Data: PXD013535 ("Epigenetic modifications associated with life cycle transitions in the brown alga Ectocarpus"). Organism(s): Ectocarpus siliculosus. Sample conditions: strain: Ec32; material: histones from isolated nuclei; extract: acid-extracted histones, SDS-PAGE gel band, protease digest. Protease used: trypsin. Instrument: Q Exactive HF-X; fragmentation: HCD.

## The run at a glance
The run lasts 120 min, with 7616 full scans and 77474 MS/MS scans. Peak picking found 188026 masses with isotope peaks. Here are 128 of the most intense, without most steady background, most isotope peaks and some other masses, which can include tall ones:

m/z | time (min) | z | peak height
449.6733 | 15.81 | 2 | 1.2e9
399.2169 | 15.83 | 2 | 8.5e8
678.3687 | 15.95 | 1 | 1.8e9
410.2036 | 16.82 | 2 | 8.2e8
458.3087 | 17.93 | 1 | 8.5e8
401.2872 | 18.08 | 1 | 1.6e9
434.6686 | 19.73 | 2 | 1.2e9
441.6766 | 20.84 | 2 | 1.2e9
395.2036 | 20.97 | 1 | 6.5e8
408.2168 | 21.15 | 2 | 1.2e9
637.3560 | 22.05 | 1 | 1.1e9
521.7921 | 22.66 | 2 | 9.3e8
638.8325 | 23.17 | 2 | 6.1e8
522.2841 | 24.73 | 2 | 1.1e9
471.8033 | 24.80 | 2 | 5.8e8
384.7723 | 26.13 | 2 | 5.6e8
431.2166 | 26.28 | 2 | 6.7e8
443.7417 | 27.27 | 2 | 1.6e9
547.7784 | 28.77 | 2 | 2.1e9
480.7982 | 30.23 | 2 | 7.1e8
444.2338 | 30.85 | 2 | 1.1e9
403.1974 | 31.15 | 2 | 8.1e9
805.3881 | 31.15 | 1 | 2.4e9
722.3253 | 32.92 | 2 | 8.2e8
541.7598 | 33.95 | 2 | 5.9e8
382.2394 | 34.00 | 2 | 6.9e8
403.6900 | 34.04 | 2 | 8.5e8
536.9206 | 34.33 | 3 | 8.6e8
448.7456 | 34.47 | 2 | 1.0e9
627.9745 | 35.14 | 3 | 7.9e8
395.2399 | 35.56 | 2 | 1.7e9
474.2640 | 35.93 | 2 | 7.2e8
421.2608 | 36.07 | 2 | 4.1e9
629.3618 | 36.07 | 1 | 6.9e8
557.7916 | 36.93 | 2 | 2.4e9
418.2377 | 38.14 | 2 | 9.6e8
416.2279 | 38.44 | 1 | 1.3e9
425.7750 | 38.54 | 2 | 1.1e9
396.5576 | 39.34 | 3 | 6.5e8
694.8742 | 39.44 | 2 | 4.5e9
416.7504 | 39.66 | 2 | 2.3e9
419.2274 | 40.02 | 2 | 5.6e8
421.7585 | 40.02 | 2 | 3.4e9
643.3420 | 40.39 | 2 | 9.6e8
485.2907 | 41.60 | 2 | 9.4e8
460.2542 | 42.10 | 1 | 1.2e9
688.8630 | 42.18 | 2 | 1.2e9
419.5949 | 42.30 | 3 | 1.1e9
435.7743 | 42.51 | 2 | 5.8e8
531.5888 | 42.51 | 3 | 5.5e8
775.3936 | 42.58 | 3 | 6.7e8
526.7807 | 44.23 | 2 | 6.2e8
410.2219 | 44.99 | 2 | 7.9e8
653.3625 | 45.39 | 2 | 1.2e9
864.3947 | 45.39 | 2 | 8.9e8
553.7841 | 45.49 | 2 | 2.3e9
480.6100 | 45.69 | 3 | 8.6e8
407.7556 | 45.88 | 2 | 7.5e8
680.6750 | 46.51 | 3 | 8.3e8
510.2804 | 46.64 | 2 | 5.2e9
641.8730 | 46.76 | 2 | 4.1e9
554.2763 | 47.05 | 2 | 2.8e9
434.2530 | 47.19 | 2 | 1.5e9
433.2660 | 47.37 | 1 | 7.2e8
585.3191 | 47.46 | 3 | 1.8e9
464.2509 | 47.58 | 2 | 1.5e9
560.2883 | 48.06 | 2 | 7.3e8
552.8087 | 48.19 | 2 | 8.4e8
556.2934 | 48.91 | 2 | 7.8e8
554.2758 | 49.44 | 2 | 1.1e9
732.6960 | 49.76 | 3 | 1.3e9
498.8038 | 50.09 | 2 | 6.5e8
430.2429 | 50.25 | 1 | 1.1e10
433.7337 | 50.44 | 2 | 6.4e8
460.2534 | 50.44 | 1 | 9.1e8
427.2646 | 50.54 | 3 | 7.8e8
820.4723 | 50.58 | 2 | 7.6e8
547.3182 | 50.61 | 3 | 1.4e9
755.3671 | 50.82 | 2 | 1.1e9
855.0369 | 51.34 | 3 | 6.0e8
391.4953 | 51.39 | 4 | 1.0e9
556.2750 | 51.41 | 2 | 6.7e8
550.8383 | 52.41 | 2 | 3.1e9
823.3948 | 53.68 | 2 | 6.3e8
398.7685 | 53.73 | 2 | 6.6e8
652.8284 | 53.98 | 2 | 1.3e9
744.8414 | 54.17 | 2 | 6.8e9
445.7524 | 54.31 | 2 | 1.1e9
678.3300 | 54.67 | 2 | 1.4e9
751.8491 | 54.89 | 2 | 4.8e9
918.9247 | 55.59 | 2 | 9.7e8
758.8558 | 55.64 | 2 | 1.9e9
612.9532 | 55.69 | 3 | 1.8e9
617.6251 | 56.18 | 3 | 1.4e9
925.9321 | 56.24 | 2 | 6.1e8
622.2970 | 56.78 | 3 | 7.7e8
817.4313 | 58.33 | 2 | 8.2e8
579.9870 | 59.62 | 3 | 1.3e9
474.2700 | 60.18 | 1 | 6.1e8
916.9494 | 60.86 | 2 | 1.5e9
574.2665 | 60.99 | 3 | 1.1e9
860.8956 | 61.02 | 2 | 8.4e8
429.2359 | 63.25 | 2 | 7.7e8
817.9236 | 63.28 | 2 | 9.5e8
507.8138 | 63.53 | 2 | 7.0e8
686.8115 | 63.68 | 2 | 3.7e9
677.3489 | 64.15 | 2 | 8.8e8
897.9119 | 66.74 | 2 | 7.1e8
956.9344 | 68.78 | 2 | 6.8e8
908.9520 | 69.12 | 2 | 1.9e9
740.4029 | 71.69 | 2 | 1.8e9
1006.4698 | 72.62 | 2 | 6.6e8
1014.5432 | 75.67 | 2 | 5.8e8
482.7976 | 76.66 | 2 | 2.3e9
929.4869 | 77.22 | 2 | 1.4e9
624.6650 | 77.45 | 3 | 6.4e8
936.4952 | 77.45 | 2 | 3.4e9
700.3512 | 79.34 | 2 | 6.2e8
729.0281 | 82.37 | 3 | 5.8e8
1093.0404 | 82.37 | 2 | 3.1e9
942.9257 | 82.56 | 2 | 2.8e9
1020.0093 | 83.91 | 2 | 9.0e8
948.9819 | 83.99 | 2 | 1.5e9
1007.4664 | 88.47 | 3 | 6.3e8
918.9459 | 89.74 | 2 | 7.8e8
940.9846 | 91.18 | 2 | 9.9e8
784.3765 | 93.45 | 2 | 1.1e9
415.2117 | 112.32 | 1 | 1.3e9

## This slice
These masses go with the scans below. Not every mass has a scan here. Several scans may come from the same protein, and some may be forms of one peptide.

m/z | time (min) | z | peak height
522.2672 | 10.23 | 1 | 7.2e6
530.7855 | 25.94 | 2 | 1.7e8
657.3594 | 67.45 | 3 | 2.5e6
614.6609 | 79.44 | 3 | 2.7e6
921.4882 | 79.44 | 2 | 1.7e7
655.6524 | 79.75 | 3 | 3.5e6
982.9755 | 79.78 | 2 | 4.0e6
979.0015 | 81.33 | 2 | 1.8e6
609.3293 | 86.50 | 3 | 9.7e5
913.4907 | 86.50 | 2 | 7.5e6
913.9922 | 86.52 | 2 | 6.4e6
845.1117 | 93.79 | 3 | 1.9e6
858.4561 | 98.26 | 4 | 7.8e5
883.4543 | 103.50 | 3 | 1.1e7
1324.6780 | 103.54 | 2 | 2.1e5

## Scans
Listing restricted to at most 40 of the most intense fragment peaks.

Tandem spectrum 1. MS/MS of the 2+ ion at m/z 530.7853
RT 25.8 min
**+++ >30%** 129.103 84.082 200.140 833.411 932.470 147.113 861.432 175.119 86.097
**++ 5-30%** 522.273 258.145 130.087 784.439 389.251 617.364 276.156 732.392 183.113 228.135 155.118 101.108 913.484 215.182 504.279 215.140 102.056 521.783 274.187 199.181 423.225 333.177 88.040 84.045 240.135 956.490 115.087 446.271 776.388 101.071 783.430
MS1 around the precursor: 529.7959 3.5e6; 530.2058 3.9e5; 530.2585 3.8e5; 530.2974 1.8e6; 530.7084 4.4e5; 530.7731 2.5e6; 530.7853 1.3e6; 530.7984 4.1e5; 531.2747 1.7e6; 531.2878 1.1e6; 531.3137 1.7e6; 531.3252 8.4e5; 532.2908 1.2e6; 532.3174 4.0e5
Possible sequences:
- KAEDIDTIR [0.99]
What each peak is: 84.045: immonium E-18, 84.082: immonium K-17, 86.097: immonium L/I, 88.040: immonium D, 101.108: a1, 102.056: immonium E, 175.119: y1, 183.113: b2-17, 200.140: b2, 389.251: y3, 504.279: y4, 521.783: precursor-18^2, 522.273: precursor-17^2, 617.364: y5, 732.392: y6, 861.432: y7, 932.470: y8

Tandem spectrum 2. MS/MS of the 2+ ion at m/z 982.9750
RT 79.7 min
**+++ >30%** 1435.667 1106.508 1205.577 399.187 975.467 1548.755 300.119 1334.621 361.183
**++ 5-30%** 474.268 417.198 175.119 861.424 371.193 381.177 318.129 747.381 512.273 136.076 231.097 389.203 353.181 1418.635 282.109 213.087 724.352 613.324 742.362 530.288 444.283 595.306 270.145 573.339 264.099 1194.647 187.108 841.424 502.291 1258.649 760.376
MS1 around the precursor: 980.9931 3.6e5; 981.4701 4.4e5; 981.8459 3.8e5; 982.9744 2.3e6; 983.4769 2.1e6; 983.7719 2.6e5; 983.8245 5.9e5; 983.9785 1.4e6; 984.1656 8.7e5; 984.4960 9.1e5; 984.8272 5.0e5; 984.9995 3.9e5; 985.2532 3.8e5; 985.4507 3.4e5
Possible sequences:
- ETSVITEVMNNC(pam)VLGER [0.90]
What each peak is: 175.119: y1, 187.108: internal-SV, 213.087: b2-18, 231.097: b2, 300.119: b3-18, 318.129: b3, 361.183: y3, 389.203: a4, 399.187: b4-18, 417.198: b4, 474.268: y4, 502.291: a5, 512.273: b5-18, 530.288: b5, 573.339: y5, 613.324: b6-18, 742.362: b7-18, 747.381: y6, 760.376: b7, 841.424: b8-18, 861.424: y7, 975.467: y8, 1106.508: y9, 1205.577: y10, 1334.621: y11, 1418.635: y12-17, 1435.667: y12, 1548.755: y13

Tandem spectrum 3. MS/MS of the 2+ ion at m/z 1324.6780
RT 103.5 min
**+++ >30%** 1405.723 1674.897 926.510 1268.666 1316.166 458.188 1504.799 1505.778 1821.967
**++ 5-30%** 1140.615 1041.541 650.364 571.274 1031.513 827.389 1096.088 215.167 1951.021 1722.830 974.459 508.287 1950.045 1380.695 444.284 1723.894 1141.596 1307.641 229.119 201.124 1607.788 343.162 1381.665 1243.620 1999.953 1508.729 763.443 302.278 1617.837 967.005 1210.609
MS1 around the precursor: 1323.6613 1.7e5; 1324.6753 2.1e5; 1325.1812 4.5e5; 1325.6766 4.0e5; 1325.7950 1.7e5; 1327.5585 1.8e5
Possible sequences:
- DINDLQQFGLVHQVDYIAASFVR [0.99]
What each peak is: 201.124: a2, 229.119: b2, 343.162: b3, 458.188: b4, 508.287: y4, 571.274: b5, 650.364: y6, 763.443: y7, 827.389: b7, 926.510: y8, 967.005: y17-17^2, 974.459: b8, 1041.541: y9, 1096.088: y19^2, 1140.615: y10, 1210.609: y21^2, 1243.620: b11, 1268.666: y11, 1316.166: precursor-17^2, 1380.695: b12, 1405.723: y12, 1504.799: y13, 1674.897: y15, 1722.830: b15, 1821.967: y16, 1950.045: y17

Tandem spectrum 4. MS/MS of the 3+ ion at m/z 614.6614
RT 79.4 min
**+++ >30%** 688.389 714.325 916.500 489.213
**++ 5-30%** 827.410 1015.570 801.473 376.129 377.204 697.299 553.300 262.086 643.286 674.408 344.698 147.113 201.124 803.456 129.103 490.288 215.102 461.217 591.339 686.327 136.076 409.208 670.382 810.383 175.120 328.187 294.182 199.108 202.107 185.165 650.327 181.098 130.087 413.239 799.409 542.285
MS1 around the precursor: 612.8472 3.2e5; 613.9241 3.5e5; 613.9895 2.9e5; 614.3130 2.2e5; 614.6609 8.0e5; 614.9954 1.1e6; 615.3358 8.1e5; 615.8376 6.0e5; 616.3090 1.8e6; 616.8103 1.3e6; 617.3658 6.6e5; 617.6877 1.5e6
Possible sequences:
- NM(ox)NLPGAIVDLPTLTEK [0.99]
What each peak is: 129.103: y1-18, 130.087: y1-17, 147.113: y1, 181.098: internal-PT-18, 199.108: internal-PT, 215.102: internal-VD, 262.086: b2, 328.187: internal-IVD, 344.698: y6^2, 376.129: b3, 377.204: y3, 413.239: internal-PTLT, 461.217: a4, 489.213: b4, 490.288: y4, 542.285: internal-PTLTE, 553.300: internal-PGAIVD, 591.339: y5, 643.286: b6, 650.327: b7-64, 670.382: y6-18, 686.327: a7, 688.389: y6, 697.299: b7-17, 714.325: b7, 799.409: a8, 801.473: y7, 810.383: b8-17, 827.410: b8, 916.500: y8, 1015.570: y9

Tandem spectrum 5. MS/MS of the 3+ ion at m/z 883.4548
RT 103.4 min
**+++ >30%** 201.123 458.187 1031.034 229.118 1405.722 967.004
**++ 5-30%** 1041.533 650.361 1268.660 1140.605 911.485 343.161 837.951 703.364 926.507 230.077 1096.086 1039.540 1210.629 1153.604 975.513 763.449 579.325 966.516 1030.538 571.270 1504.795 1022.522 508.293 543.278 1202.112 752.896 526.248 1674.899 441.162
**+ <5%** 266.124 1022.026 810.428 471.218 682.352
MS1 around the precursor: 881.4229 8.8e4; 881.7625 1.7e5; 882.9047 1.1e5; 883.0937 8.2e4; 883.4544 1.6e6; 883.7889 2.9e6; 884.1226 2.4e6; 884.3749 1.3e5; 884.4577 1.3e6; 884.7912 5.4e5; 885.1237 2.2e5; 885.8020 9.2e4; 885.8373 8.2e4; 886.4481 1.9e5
Same neutral mass as scan 3, in a different charge state and at about the same time. Recurring here: that scan's y9, y10, y11, y12, y13, y15, y19^2 and y21^2.
Possible sequences:
- DINDLQQFGLVHQVDYIAASFVR [0.99]
What each peak is: 201.123: a2, 229.118: b2, 230.077: internal-ND, 266.124: internal-HQ, 343.161: b3, 441.162: b4-17, 458.187: b4, 471.218: internal-NDLQ, 508.293: y4, 543.278: a5, 571.270: b5, 579.325: y5, 650.361: y6, 703.364: y12^2, 752.896: y13^2, 763.449: y7, 837.951: y15^2, 911.485: y16^2, 926.507: y8, 966.516: y17-18^2, 967.004: y17-17^2, 975.513: y17^2, 1030.538: y18-18^2, 1031.034: y18-17^2, 1039.540: y18^2, 1041.533: y9, 1096.086: y19^2, 1140.605: y10, 1153.604: y20^2, 1202.112: y21-17^2, 1210.629: y21^2, 1268.660: y11, 1405.722: y12, 1504.795: y13, 1674.899: y15

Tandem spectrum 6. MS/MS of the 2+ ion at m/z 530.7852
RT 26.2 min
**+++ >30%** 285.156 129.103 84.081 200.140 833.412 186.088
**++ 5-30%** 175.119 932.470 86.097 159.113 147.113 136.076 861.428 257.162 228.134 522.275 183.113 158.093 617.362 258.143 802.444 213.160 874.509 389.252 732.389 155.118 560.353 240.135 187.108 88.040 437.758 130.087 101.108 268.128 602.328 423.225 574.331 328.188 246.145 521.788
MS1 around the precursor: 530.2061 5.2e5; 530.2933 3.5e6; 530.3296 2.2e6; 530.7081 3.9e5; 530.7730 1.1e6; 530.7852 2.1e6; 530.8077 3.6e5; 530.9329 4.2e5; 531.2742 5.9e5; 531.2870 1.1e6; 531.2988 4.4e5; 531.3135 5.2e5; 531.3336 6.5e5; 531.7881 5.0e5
The same precursor as scan 1 and at about the same time. Shared peaks include that scan's b2, y1, y3, y5, y6, y7 and y8.
Possible sequences:
- KAEDIDTIR [0.99]
What each peak is: 84.081: immonium K-17, 86.097: immonium L/I, 88.040: immonium D, 101.108: a1, 158.093: y1-17, 175.119: y1, 183.113: b2-17, 200.140: b2, 389.252: y3, 522.275: precursor-17^2, 617.362: y5, 732.389: y6, 861.428: y7, 932.470: y8

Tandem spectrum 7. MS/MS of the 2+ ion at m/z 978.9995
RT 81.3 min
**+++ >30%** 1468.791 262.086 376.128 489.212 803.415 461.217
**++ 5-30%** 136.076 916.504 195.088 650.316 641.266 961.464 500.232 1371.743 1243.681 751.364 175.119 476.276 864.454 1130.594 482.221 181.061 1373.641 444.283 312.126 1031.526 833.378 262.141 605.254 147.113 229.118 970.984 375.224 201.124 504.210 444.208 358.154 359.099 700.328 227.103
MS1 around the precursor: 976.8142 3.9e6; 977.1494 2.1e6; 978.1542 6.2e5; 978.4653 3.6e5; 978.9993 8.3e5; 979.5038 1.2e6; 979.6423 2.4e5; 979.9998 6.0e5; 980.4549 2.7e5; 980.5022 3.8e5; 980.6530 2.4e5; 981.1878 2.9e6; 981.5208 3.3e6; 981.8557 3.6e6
Against scan 4, the neutral mass is about 115.02 Da heavier. The peaks in common include that scan's b2, b3 and b4. Moved by the same mass: that scan's y1 to 262.141 (y2 here), y6 to 803.415 (y7 here), y7 to 916.504 (y8 here), y8 to 1031.526 (y9 here), y9 to 1130.594 (y10 here).
Possible sequences:
- NM(ox)NLPGAIVDLPTLTEKD [0.99]
What each peak is: 201.124: internal-DL-28, 229.118: internal-DL, 262.086: b2, 262.141: y2, 359.099: b3-17, 376.128: b3, 461.217: a4, 489.212: b4, 803.415: y7, 916.504: y8, 1031.526: y9, 1130.594: y10, 1243.681: y11, 1371.743: y13, 1468.791: y14

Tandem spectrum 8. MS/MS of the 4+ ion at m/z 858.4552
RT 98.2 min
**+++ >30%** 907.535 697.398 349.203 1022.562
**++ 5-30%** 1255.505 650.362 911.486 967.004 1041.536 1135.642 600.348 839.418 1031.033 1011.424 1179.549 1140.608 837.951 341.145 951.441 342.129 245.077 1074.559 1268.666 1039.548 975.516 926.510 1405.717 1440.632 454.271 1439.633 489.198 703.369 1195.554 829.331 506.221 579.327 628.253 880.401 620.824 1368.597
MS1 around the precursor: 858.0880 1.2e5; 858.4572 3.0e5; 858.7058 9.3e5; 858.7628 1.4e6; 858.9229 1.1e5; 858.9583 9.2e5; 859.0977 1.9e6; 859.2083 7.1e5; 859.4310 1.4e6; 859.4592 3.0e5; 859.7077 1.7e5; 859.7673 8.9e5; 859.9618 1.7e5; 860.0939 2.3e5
Relative to scan 5, this peptide measures about 782.45 Da heavier. The peaks in common include scan 5's y10, y11, y12, y12^2, y15^2, y16^2, y17^2 and y18^2.
Possible sequences:
- LPTLTEKDINDLQQFGLVHQVDYIAASFVR [0.90]
What each peak is: 579.327: y5, 620.824: b11^2, 650.362: y6, 703.369: y12^2, 837.951: y15^2, 911.486: y16^2, 926.510: y8, 967.004: y17-17^2, 975.516: y17^2, 1031.033: y18-17^2, 1039.548: y18^2, 1041.536: y9, 1140.608: y10, 1268.666: y11, 1405.717: y12

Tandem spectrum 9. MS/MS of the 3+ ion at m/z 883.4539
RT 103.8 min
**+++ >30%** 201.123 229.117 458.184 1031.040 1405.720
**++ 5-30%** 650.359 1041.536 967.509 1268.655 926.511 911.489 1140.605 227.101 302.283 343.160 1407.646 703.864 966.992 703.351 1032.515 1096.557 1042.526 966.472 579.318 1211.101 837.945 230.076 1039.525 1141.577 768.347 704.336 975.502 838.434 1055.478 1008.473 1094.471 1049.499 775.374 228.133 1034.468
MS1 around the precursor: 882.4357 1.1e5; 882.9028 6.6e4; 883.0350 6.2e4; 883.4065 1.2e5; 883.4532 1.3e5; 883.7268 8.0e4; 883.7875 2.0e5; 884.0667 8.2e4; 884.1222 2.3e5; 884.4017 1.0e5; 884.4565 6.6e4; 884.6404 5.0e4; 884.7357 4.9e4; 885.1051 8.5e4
Same neutral mass as scan 3, in a different charge state and at about the same time. Recurring here: scan 3's b3, b4, y6, y8, y9, y10, y11 and y12.
Possible sequences:
- DINDLQQFGLVHQVDYIAASFVR [0.99]
What each peak is: 201.123: a2, 228.133: internal-IN, 229.117: b2, 230.076: internal-ND, 343.160: b3, 458.184: b4, 579.318: y5, 650.359: y6, 703.351: y12^2, 837.945: y15^2, 911.489: y16^2, 926.511: y8, 966.992: y17-17^2, 975.502: y17^2, 1031.040: y18-17^2, 1039.525: y18^2, 1041.536: y9, 1140.605: y10, 1268.655: y11, 1405.720: y12

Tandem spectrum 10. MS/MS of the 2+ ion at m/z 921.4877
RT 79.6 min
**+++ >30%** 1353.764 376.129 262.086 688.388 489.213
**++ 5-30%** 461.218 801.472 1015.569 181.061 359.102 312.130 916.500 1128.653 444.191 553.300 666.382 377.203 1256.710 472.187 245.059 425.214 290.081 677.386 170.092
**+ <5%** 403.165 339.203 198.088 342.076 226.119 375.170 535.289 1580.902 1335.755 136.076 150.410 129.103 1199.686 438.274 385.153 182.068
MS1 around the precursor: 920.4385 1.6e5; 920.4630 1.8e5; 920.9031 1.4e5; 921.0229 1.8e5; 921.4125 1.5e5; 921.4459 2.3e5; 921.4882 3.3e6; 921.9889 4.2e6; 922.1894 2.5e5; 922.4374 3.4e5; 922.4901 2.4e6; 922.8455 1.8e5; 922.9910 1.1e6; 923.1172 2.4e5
Same neutral mass as scan 4, at another charge and at about the same time. The peaks in common include that scan's b2, b3, b4, y3, y6, y7, y8 and y9.
Possible sequences:
- NM(ox)NLPGAIVDLPTLTEK [0.99]
What each peak is: 129.103: y1-18, 198.088: b2-64, 226.119: internal-PGA, 245.059: b2-17, 262.086: b2, 312.130: b3-64, 339.203: internal-LPGA, 359.102: b3-17, 375.170: internal-M(ox)NL, 376.129: b3, 377.203: y3, 425.214: b4-64, 438.274: internal-PGAIV, 461.218: a4, 472.187: b4-17, 489.213: b4, 553.300: internal-PGAIVD, 677.386: y13^2, 688.388: y6, 801.472: y7, 916.500: y8, 1015.569: y9, 1128.653: y10, 1199.686: y11, 1256.710: y12, 1335.755: y13-18, 1353.764: y13, 1580.902: y15

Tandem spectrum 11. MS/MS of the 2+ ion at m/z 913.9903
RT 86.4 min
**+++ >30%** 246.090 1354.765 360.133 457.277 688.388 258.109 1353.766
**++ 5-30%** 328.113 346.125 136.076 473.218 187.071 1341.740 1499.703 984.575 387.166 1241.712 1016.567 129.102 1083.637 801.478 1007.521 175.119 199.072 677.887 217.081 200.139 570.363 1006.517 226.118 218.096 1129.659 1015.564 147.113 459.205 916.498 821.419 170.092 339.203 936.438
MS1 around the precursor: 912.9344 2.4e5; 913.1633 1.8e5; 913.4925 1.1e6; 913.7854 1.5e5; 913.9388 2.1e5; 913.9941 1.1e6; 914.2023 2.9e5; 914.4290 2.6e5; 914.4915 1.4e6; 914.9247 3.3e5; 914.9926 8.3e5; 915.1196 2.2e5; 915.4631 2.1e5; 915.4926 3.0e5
Possible sequences:
- NMNLPGAIVDLPTLTEK via the M+1 peak [0.99]
What each peak is: 129.102: y1-18, 147.113: y1, 218.096: a2, 226.118: internal-PGA, 246.090: b2, 339.203: internal-LPGA, 360.133: b3, 473.218: b4, 688.388: y6, 801.478: y7, 916.498: y8, 1015.564: y9, 1016.567: y9 iso1, 1353.766: y13, 1354.765: y13 iso1

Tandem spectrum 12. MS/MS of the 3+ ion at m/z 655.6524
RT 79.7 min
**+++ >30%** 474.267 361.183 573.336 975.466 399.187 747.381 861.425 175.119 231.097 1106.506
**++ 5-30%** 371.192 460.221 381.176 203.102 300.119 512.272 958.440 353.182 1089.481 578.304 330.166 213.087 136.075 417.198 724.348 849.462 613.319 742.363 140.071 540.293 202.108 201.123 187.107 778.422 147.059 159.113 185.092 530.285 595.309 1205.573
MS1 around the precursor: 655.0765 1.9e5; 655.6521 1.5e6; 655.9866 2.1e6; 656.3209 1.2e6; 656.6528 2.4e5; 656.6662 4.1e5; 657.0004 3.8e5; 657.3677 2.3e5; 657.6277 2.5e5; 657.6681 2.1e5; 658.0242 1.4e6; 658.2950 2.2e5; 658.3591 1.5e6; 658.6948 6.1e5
The same neutral mass as scan 2, at another charge and at about the same time. Recurring here: that scan's y3, y4, y5, y6, y7, y8, y9 and y10.
Possible sequences:
- ETSVITEVMNNC(pam)VLGER [0.90]
What each peak is: 159.113: internal-SV-28, 175.119: y1, 187.107: internal-SV, 203.102: a2, 213.087: b2-18, 231.097: b2, 300.119: b3-18, 330.166: internal-TEV, 361.183: y3, 399.187: b4-18, 417.198: b4, 474.267: y4, 512.272: b5-18, 530.285: b5, 573.336: y5, 613.319: b6-18, 742.363: b7-18, 747.381: y6, 861.425: y7, 958.440: y8-17, 975.466: y8, 1089.481: y9-17, 1106.506: y9, 1205.573: y10

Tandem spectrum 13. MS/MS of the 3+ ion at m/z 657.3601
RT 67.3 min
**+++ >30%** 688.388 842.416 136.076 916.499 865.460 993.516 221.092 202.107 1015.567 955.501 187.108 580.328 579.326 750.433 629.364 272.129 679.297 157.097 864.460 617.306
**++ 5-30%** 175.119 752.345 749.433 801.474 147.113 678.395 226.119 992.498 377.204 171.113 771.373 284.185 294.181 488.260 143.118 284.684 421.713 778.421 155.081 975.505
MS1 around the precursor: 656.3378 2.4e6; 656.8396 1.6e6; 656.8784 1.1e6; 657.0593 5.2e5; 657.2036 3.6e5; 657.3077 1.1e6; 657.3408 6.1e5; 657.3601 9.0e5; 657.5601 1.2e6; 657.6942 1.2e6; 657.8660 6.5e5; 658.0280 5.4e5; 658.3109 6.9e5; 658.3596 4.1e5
Against scan 4, this peptide measures about 128.10 Da heavier. Shared peaks include that scan's y1, y3, y6, y7, y8 and y9. Shifted by that mass: that scan's b4 to 617.306 (b5 here), b6 to 771.373 (b7 here), b7 to 842.416 (b8 here), b8 to 955.501 (b9 here).
Possible sequences:
- KNM(ox)NLPGAIVDLPTLTEK [0.99]
What each peak is: 147.113: y1, 226.119: b2-17, 377.204: y3, 421.713: b8^2, 617.306: b5, 688.388: y6, 771.373: b7, 778.421: b8-64, 801.474: y7, 842.416: b8, 864.460: y16^2, 916.499: y8, 955.501: b9, 1015.567: y9

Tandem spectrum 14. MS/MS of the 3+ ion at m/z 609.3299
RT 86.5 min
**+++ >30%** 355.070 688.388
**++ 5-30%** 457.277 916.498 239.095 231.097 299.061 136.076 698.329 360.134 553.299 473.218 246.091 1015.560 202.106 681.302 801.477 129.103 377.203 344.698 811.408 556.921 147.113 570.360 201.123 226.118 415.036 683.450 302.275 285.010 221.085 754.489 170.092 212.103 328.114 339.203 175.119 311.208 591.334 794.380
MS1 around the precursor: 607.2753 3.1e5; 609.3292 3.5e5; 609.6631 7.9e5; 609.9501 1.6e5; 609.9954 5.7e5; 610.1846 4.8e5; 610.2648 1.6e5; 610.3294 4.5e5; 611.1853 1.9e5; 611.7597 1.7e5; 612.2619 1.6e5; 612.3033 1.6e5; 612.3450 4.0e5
Compared with scan 10, the neutral mass is about 15.99 Da lighter. Shared peaks include that scan's y3, y6, y7, y8 and y9. Moved by the same mass: that scan's b2 to 246.091, b3 to 360.134, b4 to 473.218.
Possible sequences:
- NMNLPGAIVDLPTLTEK [0.99]
What each peak is: 129.103: y1-18, 147.113: y1, 226.118: internal-PGA, 246.091: b2, 339.203: internal-LPGA, 344.698: y6^2, 360.134: b3, 377.203: y3, 473.218: b4, 553.299: internal-PGAIVD, 591.334: y5, 681.302: b7-17, 688.388: y6, 698.329: b7, 794.380: b8-17, 801.477: y7, 811.408: b8, 916.498: y8, 1015.560: y9

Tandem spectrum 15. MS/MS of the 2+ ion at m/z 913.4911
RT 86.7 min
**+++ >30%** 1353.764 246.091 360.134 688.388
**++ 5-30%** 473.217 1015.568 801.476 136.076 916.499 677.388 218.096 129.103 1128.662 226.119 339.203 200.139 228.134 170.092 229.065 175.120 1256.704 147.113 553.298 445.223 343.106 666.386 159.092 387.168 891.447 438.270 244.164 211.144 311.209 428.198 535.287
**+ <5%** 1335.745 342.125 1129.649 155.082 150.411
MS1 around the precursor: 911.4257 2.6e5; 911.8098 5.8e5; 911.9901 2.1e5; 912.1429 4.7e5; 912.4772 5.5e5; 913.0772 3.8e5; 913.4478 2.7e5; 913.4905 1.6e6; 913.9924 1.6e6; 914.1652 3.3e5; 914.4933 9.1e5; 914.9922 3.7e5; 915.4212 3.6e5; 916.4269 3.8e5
Same neutral mass as scan 14, at another charge and at about the same time. Shared peaks include scan 14's b2, b3, b4, y1, y6, y7, y8 and y9.
Possible sequences:
- NMNLPGAIVDLPTLTEK [0.99]
What each peak is: 129.103: y1-18, 147.113: y1, 155.082: internal-PG, 200.139: internal-NL-28, 211.144: internal-LP, 218.096: a2, 226.119: internal-PGA, 228.134: internal-NL, 229.065: b2-17, 246.091: b2, 339.203: internal-LPGA, 342.125: b3-18, 343.106: b3-17, 360.134: b3, 438.270: internal-PGAIV, 445.223: a4, 473.217: b4, 553.298: internal-PGAIVD, 677.388: y13^2, 688.388: y6, 801.476: y7, 916.499: y8, 1015.568: y9, 1128.662: y10, 1256.704: y12, 1335.745: y13-18, 1353.764: y13

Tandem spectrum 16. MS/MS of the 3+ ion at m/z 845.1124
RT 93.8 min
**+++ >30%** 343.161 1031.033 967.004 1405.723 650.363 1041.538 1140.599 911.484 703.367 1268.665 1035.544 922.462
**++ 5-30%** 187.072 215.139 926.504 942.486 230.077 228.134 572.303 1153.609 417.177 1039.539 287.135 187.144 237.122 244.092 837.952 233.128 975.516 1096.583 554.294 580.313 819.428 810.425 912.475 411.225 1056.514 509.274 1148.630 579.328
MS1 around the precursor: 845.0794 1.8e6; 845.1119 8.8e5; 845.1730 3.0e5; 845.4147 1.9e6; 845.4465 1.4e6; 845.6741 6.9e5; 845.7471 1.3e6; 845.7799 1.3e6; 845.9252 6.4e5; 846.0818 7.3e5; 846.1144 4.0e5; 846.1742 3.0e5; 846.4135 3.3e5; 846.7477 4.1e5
Compared with scan 9, this peptide measures about 115.02 Da lighter. Recurring here: scan 9's y10, y11, y12, y12^2, y15^2, y16^2, y17^2 and y18^2. Shifted by that mass: scan 9's b3 to 228.134 (b2 here), b4 to 343.161 (b3 here).
Possible sequences:
- INDLQQFGLVHQVDYIAASFVR [0.99]
What each peak is: 228.134: b2, 230.077: internal-ND, 343.161: b3, 579.328: y5, 650.363: y6, 703.367: y12^2, 837.952: y15^2, 911.484: y16^2, 926.504: y8, 942.486: b16^2, 967.004: y17-17^2, 975.516: y17^2, 1031.033: y18-17^2, 1039.539: y18^2, 1041.538: y9, 1140.599: y10, 1153.609: y20^2, 1268.665: y11, 1405.723: y12

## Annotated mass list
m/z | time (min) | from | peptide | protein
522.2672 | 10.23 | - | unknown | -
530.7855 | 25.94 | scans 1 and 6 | KAEDIDTIR | Pyruvate kinase (D7FYR2)
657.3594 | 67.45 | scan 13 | KNM(ox)NLPGAIVDLPTLTEK | Pyruvate kinase (D7FYR2)
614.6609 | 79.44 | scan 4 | NM(ox)NLPGAIVDLPTLTEK | Pyruvate kinase (D7FYR2)
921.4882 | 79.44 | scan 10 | NM(ox)NLPGAIVDLPTLTEK | Pyruvate kinase (D7FYR2)
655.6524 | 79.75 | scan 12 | ETSVITEVMNNC(pam)VLGER | Pyruvate kinase (D7FYR2)
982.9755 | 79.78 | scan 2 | ETSVITEVMNNC(pam)VLGER | Pyruvate kinase (D7FYR2)
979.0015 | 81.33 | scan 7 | NM(ox)NLPGAIVDLPTLTEKD | Pyruvate kinase (D7FYR2)
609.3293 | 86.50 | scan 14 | NMNLPGAIVDLPTLTEK | Pyruvate kinase (D7FYR2)
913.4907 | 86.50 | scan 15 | NMNLPGAIVDLPTLTEK | Pyruvate kinase (D7FYR2)
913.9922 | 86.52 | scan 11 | NMNLPGAIVDLPTLTEK via the M+1 peak | Pyruvate kinase (D7FYR2)
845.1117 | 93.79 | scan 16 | INDLQQFGLVHQVDYIAASFVR | Pyruvate kinase (D7FYR2)
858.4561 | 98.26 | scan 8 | LPTLTEKDINDLQQFGLVHQVDYIAASFVR | Pyruvate kinase (D7FYR2)
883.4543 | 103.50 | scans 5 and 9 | DINDLQQFGLVHQVDYIAASFVR | Pyruvate kinase (D7FYR2)
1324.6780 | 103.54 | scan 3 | DINDLQQFGLVHQVDYIAASFVR | Pyruvate kinase (D7FYR2)

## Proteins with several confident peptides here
- Scans 1, 2, 3, 4, 5, 6, 7, 8, 9, 10, 11, 12, 13, 14, 15 and 16: 8 peptides of Pyruvate kinase (Esi_0349_0012, D7FYR2). These scans cover residues 162-228 of its 504 residues.